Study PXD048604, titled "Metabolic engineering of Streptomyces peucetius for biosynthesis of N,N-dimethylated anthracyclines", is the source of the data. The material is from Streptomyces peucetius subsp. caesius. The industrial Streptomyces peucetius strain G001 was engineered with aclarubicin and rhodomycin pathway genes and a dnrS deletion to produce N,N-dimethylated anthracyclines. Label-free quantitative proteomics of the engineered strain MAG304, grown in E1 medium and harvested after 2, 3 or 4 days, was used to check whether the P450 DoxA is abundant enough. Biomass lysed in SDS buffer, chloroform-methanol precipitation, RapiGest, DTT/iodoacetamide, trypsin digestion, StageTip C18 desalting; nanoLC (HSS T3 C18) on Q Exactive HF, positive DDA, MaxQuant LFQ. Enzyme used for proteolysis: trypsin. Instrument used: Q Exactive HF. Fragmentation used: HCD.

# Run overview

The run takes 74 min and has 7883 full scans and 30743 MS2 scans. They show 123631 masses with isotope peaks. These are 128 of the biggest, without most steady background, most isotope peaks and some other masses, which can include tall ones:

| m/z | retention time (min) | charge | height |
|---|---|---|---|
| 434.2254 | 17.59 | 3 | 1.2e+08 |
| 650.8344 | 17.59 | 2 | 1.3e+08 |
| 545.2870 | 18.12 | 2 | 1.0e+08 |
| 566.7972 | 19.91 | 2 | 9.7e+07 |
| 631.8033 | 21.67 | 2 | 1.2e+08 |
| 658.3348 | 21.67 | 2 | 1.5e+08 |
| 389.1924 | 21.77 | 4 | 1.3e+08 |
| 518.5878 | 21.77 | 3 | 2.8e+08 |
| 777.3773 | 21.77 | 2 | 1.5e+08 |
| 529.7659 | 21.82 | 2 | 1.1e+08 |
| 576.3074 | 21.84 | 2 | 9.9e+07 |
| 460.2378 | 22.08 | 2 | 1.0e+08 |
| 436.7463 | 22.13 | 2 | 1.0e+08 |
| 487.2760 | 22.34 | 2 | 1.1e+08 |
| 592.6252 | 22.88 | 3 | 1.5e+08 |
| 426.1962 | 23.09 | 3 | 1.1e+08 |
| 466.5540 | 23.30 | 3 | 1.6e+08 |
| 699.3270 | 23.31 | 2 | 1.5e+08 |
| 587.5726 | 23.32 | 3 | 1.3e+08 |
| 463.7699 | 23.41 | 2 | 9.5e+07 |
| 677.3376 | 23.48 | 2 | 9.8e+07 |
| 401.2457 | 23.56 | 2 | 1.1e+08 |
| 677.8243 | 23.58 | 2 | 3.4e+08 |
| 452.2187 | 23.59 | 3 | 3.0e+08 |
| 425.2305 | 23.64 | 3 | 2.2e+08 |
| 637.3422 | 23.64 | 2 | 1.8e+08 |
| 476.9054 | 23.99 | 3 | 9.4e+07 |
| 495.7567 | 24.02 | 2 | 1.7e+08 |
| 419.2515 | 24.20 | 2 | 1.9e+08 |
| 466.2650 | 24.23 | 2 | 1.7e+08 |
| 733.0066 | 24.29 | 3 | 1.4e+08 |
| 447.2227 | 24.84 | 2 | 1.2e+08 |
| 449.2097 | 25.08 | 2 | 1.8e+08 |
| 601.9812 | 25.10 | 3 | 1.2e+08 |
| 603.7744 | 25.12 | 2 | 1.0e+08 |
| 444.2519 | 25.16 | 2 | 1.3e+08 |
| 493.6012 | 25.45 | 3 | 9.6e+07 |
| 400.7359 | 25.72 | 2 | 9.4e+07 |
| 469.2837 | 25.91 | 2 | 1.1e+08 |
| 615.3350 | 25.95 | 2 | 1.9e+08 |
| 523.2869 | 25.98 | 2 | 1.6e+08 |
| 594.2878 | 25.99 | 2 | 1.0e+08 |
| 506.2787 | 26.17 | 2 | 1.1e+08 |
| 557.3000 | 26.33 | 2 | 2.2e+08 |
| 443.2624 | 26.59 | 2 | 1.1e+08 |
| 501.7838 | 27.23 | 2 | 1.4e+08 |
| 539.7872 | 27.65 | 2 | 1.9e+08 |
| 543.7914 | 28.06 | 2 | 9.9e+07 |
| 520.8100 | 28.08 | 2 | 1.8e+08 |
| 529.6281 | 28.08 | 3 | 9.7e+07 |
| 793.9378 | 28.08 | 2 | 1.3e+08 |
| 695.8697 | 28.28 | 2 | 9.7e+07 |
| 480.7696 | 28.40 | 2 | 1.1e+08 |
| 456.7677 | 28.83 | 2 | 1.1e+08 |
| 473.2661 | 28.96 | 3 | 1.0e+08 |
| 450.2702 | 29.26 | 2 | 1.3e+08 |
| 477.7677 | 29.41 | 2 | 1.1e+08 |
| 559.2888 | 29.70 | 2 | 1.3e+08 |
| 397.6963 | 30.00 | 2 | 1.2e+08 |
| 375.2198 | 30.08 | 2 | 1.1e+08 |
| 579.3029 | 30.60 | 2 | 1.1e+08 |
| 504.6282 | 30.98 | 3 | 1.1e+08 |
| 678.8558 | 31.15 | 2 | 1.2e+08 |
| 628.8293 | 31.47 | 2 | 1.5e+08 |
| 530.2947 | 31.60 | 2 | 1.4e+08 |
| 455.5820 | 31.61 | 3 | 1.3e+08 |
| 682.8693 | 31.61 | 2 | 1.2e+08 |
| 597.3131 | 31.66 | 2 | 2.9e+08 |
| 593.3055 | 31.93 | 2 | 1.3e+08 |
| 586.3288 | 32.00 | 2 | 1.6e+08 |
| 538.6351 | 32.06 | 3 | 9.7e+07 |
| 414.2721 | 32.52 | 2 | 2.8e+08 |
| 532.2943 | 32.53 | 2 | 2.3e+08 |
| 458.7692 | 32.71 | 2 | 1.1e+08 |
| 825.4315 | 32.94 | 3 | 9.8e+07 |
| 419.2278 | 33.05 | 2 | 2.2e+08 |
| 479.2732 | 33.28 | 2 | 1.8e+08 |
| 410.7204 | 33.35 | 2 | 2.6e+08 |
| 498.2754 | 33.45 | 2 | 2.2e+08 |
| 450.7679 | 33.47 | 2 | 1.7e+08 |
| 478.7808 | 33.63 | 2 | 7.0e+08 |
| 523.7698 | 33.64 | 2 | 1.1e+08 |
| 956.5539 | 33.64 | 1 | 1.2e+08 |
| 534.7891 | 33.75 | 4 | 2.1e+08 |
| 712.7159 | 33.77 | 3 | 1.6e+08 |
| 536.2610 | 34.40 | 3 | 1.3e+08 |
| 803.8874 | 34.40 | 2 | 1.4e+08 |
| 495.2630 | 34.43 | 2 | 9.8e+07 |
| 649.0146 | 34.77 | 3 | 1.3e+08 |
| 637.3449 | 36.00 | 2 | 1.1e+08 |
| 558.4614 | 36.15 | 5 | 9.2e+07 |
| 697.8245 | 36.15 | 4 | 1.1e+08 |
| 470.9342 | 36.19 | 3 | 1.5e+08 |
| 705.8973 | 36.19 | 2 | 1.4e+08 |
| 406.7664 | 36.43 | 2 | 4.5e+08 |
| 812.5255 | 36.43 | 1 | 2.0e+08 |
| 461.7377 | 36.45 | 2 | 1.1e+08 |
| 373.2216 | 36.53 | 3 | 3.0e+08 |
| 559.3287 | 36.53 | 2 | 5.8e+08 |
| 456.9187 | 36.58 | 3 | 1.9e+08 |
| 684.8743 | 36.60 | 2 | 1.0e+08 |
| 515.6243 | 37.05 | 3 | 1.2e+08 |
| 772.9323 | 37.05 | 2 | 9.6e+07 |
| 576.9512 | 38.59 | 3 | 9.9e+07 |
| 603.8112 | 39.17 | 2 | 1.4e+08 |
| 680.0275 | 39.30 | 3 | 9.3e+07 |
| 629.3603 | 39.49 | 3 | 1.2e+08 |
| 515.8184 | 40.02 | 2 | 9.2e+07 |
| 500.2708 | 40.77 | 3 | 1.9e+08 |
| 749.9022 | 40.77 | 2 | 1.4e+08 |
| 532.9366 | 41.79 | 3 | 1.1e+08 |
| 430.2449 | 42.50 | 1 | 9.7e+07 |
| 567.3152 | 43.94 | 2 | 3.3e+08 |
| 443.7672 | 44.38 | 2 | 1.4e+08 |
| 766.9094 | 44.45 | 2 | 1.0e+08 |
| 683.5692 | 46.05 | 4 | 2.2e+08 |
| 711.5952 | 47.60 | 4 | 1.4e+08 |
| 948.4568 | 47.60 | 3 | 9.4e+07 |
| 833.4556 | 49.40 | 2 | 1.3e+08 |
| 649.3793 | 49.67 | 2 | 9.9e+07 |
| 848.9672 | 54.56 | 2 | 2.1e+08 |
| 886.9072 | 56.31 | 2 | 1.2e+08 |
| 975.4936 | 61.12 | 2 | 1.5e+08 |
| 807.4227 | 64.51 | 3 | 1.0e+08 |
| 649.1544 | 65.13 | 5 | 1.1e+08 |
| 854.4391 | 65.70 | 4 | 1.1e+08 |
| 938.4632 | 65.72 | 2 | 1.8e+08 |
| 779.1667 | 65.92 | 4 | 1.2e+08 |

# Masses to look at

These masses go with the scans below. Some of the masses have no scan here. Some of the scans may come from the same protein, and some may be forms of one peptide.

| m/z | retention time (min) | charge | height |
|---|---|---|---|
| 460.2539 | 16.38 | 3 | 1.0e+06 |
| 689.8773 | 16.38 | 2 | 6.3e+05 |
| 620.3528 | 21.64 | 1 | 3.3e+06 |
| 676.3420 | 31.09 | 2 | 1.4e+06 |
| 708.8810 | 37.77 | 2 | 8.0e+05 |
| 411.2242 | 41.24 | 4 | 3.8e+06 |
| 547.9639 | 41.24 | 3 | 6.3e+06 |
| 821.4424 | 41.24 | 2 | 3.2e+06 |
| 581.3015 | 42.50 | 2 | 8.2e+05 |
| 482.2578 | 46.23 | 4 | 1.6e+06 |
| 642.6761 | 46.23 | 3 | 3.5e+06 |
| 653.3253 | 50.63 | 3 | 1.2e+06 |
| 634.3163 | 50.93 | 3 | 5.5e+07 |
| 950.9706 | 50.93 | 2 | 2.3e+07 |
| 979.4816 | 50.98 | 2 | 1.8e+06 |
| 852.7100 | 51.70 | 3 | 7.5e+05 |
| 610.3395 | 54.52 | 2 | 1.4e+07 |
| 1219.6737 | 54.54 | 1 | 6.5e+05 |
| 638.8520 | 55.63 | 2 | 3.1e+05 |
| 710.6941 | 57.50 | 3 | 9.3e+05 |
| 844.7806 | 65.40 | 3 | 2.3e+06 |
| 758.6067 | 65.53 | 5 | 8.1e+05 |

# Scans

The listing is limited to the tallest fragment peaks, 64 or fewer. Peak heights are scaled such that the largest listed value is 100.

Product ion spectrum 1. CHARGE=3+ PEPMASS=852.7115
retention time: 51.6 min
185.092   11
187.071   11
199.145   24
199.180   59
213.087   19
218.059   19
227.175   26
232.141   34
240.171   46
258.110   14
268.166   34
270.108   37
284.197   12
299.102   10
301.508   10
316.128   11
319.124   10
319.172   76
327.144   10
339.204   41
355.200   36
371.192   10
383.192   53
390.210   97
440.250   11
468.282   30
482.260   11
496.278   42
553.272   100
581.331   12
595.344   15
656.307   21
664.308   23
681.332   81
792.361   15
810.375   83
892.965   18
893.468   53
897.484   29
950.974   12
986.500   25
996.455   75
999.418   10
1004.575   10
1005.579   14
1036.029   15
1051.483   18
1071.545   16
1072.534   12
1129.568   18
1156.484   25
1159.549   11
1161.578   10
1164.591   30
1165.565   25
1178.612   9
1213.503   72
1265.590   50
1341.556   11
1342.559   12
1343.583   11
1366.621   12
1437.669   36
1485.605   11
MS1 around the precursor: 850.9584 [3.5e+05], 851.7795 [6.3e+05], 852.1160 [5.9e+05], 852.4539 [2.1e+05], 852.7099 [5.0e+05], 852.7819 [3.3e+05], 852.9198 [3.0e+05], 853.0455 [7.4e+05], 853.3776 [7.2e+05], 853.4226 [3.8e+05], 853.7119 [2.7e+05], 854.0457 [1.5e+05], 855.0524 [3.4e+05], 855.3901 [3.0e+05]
What each peak is:
y2: 232.141
y3: 319.172
y4: 390.210
y5: 553.272
y6: 681.332
y7: 810.375
y8: 996.455
y9: 1156.484
y10: 1213.503
y11: 1341.556
y13: 1485.605
b2: 199.145
b6: 581.331
y6-NH3: 664.308
y7-H2O: 792.361
int PD-CO: 185.092
int LL-CO: 199.180
int PD: 213.087
int C[+57.0215]G: 218.059
int LL: 227.175
int EQ: 258.110
int PDG: 270.108
int GLL: 284.197
int WE: 316.128
int PDGL: 383.192
int PDGLL: 496.278
int PDGLLC[+57.0215]: 656.307
y11 13C: 1342.559
Sequence: VVPDGLLC[+57.0215]GC[+57.0215]GSQGC[+57.0215]WEQYASGR (prob. 99%)

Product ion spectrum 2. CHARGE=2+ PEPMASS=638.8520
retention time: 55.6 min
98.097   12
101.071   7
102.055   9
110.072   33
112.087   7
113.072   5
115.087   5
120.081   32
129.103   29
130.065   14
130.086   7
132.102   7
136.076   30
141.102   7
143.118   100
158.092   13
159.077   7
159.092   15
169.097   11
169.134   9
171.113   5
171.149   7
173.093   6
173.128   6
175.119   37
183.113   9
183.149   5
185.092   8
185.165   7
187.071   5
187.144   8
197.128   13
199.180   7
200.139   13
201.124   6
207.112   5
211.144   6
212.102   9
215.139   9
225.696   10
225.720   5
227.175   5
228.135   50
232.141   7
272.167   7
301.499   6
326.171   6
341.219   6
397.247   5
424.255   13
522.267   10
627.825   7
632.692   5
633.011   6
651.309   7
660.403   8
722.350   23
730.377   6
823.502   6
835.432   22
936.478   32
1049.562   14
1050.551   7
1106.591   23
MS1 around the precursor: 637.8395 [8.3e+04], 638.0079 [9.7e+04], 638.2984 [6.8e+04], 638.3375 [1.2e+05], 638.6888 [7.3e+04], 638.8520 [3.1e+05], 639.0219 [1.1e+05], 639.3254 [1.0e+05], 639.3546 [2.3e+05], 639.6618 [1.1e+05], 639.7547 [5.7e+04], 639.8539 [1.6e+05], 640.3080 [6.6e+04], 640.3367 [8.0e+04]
What each peak is:
y1: 175.119
y4: 522.267
y5: 651.309
y6: 722.350
y7: 835.432
y8: 936.478
y9: 1049.562
y10: 1106.591
b1: 171.113
b2: 228.135
b3: 341.219
y1-NH3: 158.092
b4-H2O: 424.255
a1: 143.118
a2: 200.139
int LT-CO: 187.144
int LT-H2O: 197.128
int LT: 215.139
immonium E: 102.055
immonium R-NH3: 112.087
immonium F: 120.081
Sequence: [+57.0215]-IGLTIAEEFAR (prob. 85%)

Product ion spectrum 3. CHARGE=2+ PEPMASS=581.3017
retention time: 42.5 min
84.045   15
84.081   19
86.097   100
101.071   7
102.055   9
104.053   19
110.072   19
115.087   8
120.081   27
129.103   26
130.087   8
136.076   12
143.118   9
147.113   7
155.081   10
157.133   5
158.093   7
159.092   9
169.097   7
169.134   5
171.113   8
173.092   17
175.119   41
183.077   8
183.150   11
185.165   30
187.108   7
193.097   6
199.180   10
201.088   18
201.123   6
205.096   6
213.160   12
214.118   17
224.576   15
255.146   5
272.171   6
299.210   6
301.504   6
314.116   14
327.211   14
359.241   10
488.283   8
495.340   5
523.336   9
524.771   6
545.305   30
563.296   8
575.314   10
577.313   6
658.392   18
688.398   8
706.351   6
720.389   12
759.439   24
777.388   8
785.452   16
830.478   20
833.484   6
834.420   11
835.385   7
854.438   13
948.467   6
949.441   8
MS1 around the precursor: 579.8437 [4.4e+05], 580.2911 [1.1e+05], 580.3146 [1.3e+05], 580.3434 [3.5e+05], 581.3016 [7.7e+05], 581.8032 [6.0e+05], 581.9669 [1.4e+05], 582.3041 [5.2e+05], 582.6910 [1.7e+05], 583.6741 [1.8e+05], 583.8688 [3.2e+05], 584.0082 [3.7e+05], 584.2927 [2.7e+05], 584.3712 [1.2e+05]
What each peak is:
y1: 175.119
y3: 359.241
y4: 488.283
y5: 545.305
y6: 658.392
y7: 759.439
y8: 830.478
b2: 201.088
y1-NH3: 158.093
b2-H2O: 183.077
b3-H2O: 314.116
a1: 102.055
a2: 173.092
int LG-CO: 143.118
int LG: 171.113
immonium E-H2O: 84.045
immonium L/I: 86.097
immonium M: 104.053
Sequence: EAMATLGEALR (prob. 99%)

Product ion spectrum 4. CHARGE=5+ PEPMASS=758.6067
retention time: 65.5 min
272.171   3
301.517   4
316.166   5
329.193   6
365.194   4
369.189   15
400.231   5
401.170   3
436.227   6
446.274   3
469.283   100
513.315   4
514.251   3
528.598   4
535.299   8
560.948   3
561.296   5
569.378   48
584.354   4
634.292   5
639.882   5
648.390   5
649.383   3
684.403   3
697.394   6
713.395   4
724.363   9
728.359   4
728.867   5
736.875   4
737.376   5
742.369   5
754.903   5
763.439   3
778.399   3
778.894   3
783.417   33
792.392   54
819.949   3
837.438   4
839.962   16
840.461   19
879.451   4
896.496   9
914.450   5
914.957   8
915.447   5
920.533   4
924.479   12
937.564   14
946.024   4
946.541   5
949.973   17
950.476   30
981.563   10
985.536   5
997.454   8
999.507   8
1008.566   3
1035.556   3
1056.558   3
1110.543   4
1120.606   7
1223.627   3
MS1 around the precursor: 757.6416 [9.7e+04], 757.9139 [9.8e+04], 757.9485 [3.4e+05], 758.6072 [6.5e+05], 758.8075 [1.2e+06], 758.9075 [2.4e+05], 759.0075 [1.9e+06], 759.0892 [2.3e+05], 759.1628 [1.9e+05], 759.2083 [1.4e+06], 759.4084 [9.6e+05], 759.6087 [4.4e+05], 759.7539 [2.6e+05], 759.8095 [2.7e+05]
What each peak is:
y5: 569.378
y6: 684.403
y8: 937.564
y8²⁺: 469.283
y11²⁺: 639.882
y12²⁺: 697.394
y13²⁺: 754.903
y14²⁺: 783.417
y15²⁺: 839.962
y16²⁺: 896.496
y18²⁺: 981.563
b4: 365.194
b5: 436.227
b6: 535.299
b7: 648.390
b9: 879.451
b15²⁺: 728.359
b16²⁺: 792.392
b16³⁺: 528.598
b17³⁺: 560.948
b18²⁺: 914.450
b19²⁺: 949.973
b20²⁺: 999.507
y8-NH3: 920.533
y9-NH3: 1035.556
int PFA: 316.166
int DPR: 369.189
int LGDD: 401.170
int PHVGDQ: 634.292
b15²⁺ 13C: 728.867
y15²⁺ 13C: 840.461
b18²⁺ 13C: 914.957
b19²⁺ 13C: 950.476
Sequence: GLGHAVLC[+57.0215]AAPHVGDQPFAVLLGDDLIDPRDPLLAR (prob. 99%)

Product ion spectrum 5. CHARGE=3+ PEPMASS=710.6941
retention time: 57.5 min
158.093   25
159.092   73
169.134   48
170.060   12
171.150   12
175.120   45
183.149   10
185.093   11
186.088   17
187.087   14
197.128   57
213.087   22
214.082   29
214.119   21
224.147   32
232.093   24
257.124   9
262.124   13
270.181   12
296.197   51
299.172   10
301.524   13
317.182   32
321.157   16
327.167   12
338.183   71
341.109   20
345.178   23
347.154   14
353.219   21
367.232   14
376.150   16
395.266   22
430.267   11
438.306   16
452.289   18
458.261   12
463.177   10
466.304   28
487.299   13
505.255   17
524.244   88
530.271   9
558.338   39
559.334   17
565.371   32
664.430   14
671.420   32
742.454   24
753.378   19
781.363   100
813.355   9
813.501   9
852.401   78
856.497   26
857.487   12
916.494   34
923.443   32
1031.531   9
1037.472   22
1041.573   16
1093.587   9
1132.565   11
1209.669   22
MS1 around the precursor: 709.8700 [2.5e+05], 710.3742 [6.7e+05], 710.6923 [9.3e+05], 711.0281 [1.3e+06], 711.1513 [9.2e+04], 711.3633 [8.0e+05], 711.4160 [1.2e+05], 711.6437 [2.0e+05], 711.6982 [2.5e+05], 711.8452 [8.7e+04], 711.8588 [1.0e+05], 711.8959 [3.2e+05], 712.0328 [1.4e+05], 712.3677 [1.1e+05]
What each peak is:
y1: 175.120
y2: 338.183
y4: 524.244
y6: 781.363
y7: 852.401
y8: 923.443
y9: 1037.472
b3: 270.181
b4: 367.232
b5: 466.304
b6: 565.371
b7: 664.430
b11: 1093.587
y1-NH3: 158.093
y2-NH3: 321.157
y5-NH3²⁺: 347.154
a5: 438.306
int PV-CO: 169.134
int AN: 186.088
int PV: 197.128
int AAA: 214.119
int ANA: 257.124
int PVV: 296.197
int PVVV: 395.266
immonium W: 159.092
Sequence: VGLPVVVENDANAAAWGEYR (prob. 99%)

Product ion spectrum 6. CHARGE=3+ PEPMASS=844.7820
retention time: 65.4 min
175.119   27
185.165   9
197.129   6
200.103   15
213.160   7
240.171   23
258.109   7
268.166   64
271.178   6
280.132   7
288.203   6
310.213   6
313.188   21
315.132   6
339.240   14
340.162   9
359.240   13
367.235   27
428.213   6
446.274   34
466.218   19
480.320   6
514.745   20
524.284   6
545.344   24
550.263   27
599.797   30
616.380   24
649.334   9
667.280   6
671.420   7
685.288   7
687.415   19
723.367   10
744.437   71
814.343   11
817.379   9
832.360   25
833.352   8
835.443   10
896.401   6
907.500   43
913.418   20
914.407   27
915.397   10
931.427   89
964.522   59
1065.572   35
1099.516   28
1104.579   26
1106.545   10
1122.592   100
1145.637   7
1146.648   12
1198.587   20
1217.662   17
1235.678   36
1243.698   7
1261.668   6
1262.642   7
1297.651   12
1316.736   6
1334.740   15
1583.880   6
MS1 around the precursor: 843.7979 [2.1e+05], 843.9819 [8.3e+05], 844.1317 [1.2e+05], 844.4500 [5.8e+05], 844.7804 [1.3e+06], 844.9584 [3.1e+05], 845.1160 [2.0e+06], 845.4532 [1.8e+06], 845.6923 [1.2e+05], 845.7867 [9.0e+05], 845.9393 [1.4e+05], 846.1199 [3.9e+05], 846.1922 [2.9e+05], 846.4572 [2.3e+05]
What each peak is:
y1: 175.119
y2: 288.203
y3: 359.240
y4: 446.274
y5: 545.344
y6: 616.380
y7: 687.415
y8: 744.437
y9: 907.500
y10: 964.522
y11: 1065.572
y12: 1122.592
y13: 1235.678
y14: 1334.740
b3: 340.162
b8: 685.288
b9: 832.360
b10: 931.427
b12: 1099.516
b13: 1198.587
b14: 1297.651
y2-NH3: 271.178
y11-H2O²⁺: 524.284
y12-H2O: 1104.579
y13-H2O: 1217.662
y14-H2O: 1316.736
y17-H2O: 1583.880
b8-H2O: 667.280
b9-H2O: 814.343
b10-H2O: 913.418
b10-NH3: 914.407
int VI-CO: 185.165
int VP: 197.129
int GAA: 200.103
int VI: 213.160
int VPA: 268.166
int VPAV: 367.235
int PAVVI: 480.320
Sequence: NPQGGSGSFVPAVVIGTGYGAAVSALR (prob. 98%)

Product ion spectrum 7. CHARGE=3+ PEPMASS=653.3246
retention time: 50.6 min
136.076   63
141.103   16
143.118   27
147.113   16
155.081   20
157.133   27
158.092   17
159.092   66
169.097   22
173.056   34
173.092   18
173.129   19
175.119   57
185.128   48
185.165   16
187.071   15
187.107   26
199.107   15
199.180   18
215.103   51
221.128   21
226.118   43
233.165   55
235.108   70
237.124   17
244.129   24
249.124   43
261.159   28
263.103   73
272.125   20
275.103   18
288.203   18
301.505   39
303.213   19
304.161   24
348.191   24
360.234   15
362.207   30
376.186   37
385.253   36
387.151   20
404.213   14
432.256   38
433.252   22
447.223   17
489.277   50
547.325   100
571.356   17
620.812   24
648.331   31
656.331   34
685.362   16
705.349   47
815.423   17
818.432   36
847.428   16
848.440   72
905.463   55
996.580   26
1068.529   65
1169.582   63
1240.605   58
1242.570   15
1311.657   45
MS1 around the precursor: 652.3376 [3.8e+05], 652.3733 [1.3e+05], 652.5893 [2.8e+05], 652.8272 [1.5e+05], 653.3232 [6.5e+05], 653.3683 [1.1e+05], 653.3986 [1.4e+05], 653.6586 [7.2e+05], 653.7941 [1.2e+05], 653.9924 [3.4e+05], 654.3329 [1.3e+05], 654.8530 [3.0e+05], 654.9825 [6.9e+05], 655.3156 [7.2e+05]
What each peak is:
y1: 147.113
y2: 303.213
y3: 489.277
y5: 705.349
y6: 818.432
y7: 905.463
y8: 1068.529
y9: 1169.582
y10: 1240.605
y10²⁺: 620.812
y11: 1311.657
y11²⁺: 656.331
b2: 173.056
b3: 272.125
b4: 387.151
a3: 244.129
int DFI: 376.186
int DFIA: 447.223
immonium Y: 136.076
Sequence: GDVDFIAATYSITDE[+57.0215]RK (prob. 35%) or GDVDFIAATYSITD[+57.0215]ERK (prob. 30%) or GDVDFIAATYSITDERK[+57.0215] (prob. 10%)
Positional isomers that this scan does not fully resolve.

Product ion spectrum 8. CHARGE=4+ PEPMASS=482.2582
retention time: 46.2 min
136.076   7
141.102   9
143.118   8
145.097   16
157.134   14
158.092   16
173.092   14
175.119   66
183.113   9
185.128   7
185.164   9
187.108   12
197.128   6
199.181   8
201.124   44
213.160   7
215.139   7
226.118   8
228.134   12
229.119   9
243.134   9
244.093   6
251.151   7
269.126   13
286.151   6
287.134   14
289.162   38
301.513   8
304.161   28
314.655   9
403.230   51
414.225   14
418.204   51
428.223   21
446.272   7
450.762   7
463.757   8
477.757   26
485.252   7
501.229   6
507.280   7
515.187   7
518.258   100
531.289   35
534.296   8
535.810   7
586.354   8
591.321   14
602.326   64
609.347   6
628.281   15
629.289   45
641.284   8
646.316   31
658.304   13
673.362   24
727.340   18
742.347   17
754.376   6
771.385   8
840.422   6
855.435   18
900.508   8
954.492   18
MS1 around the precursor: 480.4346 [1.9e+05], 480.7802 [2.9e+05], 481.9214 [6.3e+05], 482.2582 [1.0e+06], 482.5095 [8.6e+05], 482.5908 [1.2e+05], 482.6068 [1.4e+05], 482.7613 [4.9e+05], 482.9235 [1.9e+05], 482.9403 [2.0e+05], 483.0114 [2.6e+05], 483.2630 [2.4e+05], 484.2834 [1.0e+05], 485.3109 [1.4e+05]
What each peak is:
y1: 175.119
y2: 304.161
y3: 403.230
y4: 518.258
y5: 646.316
b6: 742.347
b7: 855.435
b7²⁺: 428.223
b8²⁺: 477.757
b9²⁺: 534.296
b10²⁺: 591.321
y1-NH3: 158.092
y2-H2O: 286.151
y2-NH3: 287.134
y4-NH3: 501.229
y5-NH3: 629.289
y5-H2O²⁺: 314.655
int LV-CO: 185.164
int VE-CO: 201.124
int LV: 213.160
int LN: 228.134
int VE: 229.119
int QD: 244.093
int HL: 251.151
int DFDH: 515.187
Sequence: VKDFDHLVLNVQDVER (prob. 99%)

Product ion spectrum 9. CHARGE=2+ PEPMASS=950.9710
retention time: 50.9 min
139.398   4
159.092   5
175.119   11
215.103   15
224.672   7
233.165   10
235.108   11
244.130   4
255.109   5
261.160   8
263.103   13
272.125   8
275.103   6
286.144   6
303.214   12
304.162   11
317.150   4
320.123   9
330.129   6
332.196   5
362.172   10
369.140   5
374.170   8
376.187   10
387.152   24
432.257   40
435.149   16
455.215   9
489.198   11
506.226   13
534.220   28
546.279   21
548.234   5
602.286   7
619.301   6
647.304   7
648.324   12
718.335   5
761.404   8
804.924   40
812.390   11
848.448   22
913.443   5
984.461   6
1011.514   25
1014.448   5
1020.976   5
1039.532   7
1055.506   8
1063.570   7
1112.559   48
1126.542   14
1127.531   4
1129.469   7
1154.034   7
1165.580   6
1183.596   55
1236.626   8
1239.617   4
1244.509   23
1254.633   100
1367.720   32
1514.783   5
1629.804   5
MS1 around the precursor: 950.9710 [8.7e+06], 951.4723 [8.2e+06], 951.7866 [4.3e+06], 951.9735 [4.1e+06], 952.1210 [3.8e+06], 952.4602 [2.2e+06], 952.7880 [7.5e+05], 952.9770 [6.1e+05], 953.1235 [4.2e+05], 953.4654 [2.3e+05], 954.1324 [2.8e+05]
What each peak is:
y2: 303.214
y3: 432.257
y7: 848.448
y8: 1011.514
y9: 1112.559
y10: 1183.596
y11: 1254.633
y12: 1367.720
y13: 1514.783
y14: 1629.804
b3: 272.125
b4: 387.152
b5: 534.220
b6: 647.304
b7: 718.335
y10-H2O: 1165.580
y11-H2O: 1236.626
y11-NH3²⁺: 619.301
b4-H2O: 369.140
a3: 244.130
a5: 506.226
int DV: 215.103
int FI-CO: 233.165
int DF-CO: 235.108
int FI: 261.160
int DF: 263.103
int DVD: 330.129
int FIA: 332.196
int VDF: 362.172
int DFI: 376.187
Sequence: GDVDFIAATYSITDERK (prob. 99%)

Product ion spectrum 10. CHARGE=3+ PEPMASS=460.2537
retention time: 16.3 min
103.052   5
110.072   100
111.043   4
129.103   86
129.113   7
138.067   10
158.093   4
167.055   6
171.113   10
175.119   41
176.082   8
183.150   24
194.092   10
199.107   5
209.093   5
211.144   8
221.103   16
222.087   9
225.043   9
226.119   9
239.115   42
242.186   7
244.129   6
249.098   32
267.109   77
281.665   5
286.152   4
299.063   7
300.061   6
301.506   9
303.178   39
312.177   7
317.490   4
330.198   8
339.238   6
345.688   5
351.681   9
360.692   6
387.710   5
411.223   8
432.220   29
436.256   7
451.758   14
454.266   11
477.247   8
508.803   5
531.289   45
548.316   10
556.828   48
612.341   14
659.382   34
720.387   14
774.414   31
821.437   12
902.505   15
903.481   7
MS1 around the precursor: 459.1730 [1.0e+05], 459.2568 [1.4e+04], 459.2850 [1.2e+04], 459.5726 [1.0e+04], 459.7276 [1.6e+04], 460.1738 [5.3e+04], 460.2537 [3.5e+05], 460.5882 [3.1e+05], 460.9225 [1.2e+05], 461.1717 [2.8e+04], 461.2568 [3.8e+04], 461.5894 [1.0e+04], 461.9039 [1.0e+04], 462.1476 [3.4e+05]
What each peak is:
y1: 175.119
y2: 303.178
y3: 432.220
y4: 531.289
y5: 659.382
y5²⁺: 330.198
y6: 774.414
y6²⁺: 387.710
y7: 902.505
y7²⁺: 451.758
y9²⁺: 556.828
b2: 267.109
b4: 477.247
b6²⁺: 360.692
y1-NH3: 158.093
y2-NH3: 286.152
y9-NH3²⁺: 548.316
y10-H2O²⁺: 612.341
b2-H2O: 249.098
b6-H2O²⁺: 351.681
a2: 239.115
int PL-CO: 183.150
int PL: 211.144
int LK: 242.186
int KD: 244.129
int PLK: 339.238
int PLKD: 454.266
immonium H: 110.072
immonium R: 129.113
Sequence: HEPLKDKVEQR (prob. 99%)

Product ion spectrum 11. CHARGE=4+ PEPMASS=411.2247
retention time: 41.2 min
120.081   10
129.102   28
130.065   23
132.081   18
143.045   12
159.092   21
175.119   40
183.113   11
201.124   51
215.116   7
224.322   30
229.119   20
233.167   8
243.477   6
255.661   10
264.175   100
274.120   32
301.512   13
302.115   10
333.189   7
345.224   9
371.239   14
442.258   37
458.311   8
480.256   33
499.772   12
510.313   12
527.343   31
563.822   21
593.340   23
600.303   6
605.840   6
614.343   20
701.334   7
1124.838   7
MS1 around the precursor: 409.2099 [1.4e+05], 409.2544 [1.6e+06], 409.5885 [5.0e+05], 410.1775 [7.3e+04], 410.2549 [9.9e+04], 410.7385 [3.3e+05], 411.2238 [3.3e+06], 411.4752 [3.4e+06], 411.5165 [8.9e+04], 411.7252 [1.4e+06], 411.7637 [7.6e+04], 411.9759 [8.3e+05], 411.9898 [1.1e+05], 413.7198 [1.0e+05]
What each peak is:
y1: 175.119
y4: 527.343
y4²⁺: 264.175
y7²⁺: 442.258
y8²⁺: 499.772
y9²⁺: 563.822
y10²⁺: 614.343
b2: 229.119
y4-NH3: 510.313
y4-NH3²⁺: 255.661
a2: 201.124
int DW-CO: 274.120
int DW: 302.115
immonium W: 159.092
Sequence: IDWTKDLQDPVRR (prob. 99%)

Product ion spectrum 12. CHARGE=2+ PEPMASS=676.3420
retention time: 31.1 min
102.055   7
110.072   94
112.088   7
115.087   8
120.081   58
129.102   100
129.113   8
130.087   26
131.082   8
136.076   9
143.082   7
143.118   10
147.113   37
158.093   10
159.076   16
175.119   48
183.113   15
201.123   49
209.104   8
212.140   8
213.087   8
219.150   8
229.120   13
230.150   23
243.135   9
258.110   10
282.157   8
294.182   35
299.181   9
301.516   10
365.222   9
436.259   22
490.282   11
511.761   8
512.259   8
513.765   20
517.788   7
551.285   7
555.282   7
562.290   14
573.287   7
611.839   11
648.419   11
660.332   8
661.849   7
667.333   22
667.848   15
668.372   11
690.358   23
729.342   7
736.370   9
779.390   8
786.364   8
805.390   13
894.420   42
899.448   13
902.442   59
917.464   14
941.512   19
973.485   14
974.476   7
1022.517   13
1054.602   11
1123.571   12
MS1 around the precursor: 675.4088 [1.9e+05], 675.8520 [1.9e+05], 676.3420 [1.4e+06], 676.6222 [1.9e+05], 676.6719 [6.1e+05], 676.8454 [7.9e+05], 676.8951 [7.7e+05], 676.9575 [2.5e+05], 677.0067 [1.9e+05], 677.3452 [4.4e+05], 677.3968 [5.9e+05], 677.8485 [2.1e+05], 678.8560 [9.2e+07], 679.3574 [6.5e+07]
What each peak is: none
Sequence: no confident match

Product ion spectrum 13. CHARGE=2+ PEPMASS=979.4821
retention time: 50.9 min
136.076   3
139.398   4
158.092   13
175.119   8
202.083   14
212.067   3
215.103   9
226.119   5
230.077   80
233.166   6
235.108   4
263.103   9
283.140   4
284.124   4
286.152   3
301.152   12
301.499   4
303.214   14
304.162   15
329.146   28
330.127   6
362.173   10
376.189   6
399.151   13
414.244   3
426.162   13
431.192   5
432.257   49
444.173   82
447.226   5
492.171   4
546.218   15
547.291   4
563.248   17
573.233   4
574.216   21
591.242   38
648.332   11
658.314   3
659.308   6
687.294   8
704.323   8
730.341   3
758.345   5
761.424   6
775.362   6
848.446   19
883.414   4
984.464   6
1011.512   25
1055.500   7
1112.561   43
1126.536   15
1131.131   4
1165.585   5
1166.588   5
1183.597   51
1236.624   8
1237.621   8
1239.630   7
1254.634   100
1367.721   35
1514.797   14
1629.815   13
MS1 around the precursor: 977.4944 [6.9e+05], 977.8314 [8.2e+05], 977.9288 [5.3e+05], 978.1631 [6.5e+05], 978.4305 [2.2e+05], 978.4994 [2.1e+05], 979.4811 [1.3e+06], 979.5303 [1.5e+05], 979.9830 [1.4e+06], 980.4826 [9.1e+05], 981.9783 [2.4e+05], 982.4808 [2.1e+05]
Compared with scan 9, this peptide measures about 57.02 Da heavier. Shared peaks include that scan's y7, y8, y9, y10, y11, y12, y13 and y14. Shifted by that mass: that scan's b3 to 329.146, b4 to 444.173, b5 to 591.242, b6 to 704.323, b7 to 775.362.
What each peak is:
y2: 303.214
y3: 432.257
y5: 648.332
y7: 848.446
y8: 1011.512
y9: 1112.561
y10: 1183.597
y11: 1254.634
y12: 1367.721
y13: 1514.797
y14: 1629.815
b2: 230.077
b3: 329.146
b4: 444.173
b5: 591.242
b6: 704.323
b7: 775.362
y3-H2O: 414.244
y10-H2O: 1165.585
y11-H2O: 1236.624
b2-H2O: 212.067
b4-H2O: 426.162
b5-H2O: 573.233
a2: 202.083
a3: 301.152
a5: 563.248
int DV: 215.103
int DF-CO: 235.108
int DF: 263.103
int ER: 286.152
int VDF: 362.173
int DFI: 376.189
int DFIA: 447.226
immonium Y: 136.076
y10-H2O 13C: 1166.588
y11-H2O 13C: 1237.621
Sequence: [+57.0215]-GDVDFIAATYSITDERK (prob. 50%) or GD[+57.0215]VDFIAATYSITDERK (prob. 20%)
Positional isomers that this scan does not fully resolve.

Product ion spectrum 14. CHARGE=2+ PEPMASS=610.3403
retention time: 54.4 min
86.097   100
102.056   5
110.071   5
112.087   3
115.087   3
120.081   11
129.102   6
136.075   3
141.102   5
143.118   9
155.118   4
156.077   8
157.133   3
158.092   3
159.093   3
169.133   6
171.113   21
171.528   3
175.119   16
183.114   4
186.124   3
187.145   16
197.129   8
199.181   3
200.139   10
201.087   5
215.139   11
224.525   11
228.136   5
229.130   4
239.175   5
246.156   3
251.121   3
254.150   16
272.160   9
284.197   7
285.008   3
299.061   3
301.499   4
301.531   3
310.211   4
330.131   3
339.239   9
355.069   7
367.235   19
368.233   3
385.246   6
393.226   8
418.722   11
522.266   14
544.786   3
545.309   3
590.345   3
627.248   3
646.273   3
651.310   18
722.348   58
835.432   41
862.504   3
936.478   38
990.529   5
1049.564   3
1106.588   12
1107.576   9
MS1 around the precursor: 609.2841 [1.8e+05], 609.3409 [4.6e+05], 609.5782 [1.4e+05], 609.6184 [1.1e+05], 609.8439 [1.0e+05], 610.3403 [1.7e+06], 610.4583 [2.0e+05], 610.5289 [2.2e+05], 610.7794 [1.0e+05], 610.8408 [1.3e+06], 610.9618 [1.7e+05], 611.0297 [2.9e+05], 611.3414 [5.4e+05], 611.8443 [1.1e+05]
Relative to scan 2, this peptide measures about 57.02 Da lighter. Recurring here: that scan's y1, y4, y5, y6, y7, y8, y9 and y10. Moved by the same mass: that scan's b2 to 171.113, b3 to 284.197.
What each peak is:
y1: 175.119
y2: 246.156
y3: 393.226
y4: 522.266
y5: 651.310
y6: 722.348
y7: 835.432
y8: 936.478
y9: 1049.564
y10: 1106.588
b2: 171.113
b3: 284.197
b4: 385.246
y1-NH3: 158.092
y2-NH3: 229.130
y10-H2O²⁺: 544.786
b4-H2O: 367.235
a2: 143.118
int LT-CO: 187.145
int LT-H2O: 197.129
int AE: 201.087
int LT: 215.139
int GLT-H2O: 254.150
int GLT: 272.160
int AEE: 330.131
immonium L/I: 86.097
immonium E: 102.056
immonium R-NH3: 112.087
immonium F: 120.081
Sequence: IGLTIAEEFAR (prob. 99%)

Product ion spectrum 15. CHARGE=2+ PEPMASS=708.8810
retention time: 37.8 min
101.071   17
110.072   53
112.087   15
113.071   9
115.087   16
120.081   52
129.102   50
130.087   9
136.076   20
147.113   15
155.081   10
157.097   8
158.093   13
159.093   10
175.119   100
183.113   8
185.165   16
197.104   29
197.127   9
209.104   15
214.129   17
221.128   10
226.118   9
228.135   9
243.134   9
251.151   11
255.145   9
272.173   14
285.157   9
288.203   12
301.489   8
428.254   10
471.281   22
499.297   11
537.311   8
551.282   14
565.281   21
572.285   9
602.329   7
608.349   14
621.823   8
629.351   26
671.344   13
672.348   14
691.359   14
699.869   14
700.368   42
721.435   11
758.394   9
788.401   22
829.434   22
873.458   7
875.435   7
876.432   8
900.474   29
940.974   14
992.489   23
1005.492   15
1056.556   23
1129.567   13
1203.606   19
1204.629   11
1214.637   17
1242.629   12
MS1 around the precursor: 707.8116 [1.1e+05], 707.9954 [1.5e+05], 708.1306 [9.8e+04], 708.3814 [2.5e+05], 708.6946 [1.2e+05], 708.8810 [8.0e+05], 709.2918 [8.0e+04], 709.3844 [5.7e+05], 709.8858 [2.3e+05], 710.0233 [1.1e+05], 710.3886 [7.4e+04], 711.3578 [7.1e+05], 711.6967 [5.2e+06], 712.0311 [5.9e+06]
What each peak is:
y1: 175.119
y2: 288.203
y5: 629.351
y6: 758.394
y7: 829.434
y8: 900.474
y10: 1056.556
y11: 1203.606
y11²⁺: 602.329
b2: 214.129
b8: 788.401
b10: 992.489
b11: 1129.567
b11²⁺: 565.281
b12: 1242.629
b12²⁺: 621.823
y1-NH3: 158.093
b2-NH3: 197.104
a12: 1214.637
precursor-H2O²⁺: 699.869
precursor-NH3²⁺: 700.368
int GV-CO: 129.102
int GV: 157.097
int GVA: 228.135
int HI: 251.151
immonium H: 110.072
immonium R-NH3: 112.087
immonium F: 120.081
Sequence: GRFGVAAEFGHIR (prob. 99%)

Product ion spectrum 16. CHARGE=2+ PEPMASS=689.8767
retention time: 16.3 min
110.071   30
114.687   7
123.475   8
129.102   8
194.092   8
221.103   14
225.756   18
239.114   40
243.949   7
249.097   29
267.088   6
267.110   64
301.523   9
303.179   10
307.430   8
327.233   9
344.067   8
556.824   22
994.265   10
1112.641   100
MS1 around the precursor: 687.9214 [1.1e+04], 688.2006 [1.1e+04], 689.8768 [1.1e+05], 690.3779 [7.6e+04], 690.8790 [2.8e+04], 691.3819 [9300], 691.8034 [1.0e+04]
The same neutral mass as scan 10, at another charge and at about the same time. Shared peaks include scan 10's b2, y2 and y9²⁺.
What each peak is:
y2: 303.179
y9: 1112.641
y9²⁺: 556.824
b2: 267.110
b2-H2O: 249.097
a2: 239.114
immonium H: 110.071
Sequence: HEPLKDKVEQR (prob. 60%)

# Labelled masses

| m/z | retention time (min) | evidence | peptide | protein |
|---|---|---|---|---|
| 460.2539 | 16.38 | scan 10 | HEPLKDKVEQR | Glucokinase (A0ABY6I3V7) |
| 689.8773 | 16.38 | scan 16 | HEPLKDKVEQR (uncertain) | Glucokinase (A0ABY6I3V7), if the peptide is right |
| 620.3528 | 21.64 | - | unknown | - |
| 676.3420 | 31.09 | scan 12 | unknown | - |
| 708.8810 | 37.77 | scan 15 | GRFGVAAEFGHIR | Glucokinase (A0ABY6I3V7) |
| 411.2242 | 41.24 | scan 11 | IDWTKDLQDPVRR | Sulfurtransferase (A0ABY6I7M7) |
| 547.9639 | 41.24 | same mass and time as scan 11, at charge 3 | IDWTKDLQDPVRR | Sulfurtransferase (A0ABY6I7M7) |
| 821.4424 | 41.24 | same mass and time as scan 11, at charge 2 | IDWTKDLQDPVRR | Sulfurtransferase (A0ABY6I7M7) |
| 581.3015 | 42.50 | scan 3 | EAMATLGEALR | - |
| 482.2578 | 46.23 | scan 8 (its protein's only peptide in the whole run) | VKDFDHLVLNVQDVER | VOC family protein (A0ABY6IGI6) (rests on one peptide) |
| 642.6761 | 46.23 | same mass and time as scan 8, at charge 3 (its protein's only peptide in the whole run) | VKDFDHLVLNVQDVER | VOC family protein (A0ABY6IGI6) (rests on one peptide) |
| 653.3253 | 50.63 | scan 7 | GDVDFIAATYSITDE[+57.0215]RK (only a guess) | - |
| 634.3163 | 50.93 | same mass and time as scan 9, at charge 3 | GDVDFIAATYSITDERK | - |
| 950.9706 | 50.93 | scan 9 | GDVDFIAATYSITDERK | - |
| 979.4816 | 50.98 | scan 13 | [+57.0215]-GDVDFIAATYSITDERK (uncertain) | - |
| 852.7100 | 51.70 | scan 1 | VVPDGLLC[+57.0215]GC[+57.0215]GSQGC[+57.0215]WEQYASGR | Glucokinase (A0ABY6I3V7) |
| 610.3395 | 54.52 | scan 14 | IGLTIAEEFAR | - |
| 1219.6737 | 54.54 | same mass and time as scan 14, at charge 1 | IGLTIAEEFAR | - |
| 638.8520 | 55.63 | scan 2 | [+57.0215]-IGLTIAEEFAR | - |
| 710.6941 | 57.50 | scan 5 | VGLPVVVENDANAAAWGEYR | Glucokinase (A0ABY6I3V7) |
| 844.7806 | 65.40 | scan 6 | NPQGGSGSFVPAVVIGTGYGAAVSALR | - |
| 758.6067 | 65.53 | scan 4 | GLGHAVLC[+57.0215]AAPHVGDQPFAVLLGDDLIDPRDPLLAR | - |

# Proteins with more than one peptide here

- Scans 1, 5, 10 and 15: 4 peptides of Glucokinase (OGH68_09320, A0ABY6I3V7). These scans cover residues 85-115 and 147-182 of its 313 residues. Scan 16 may belong here too.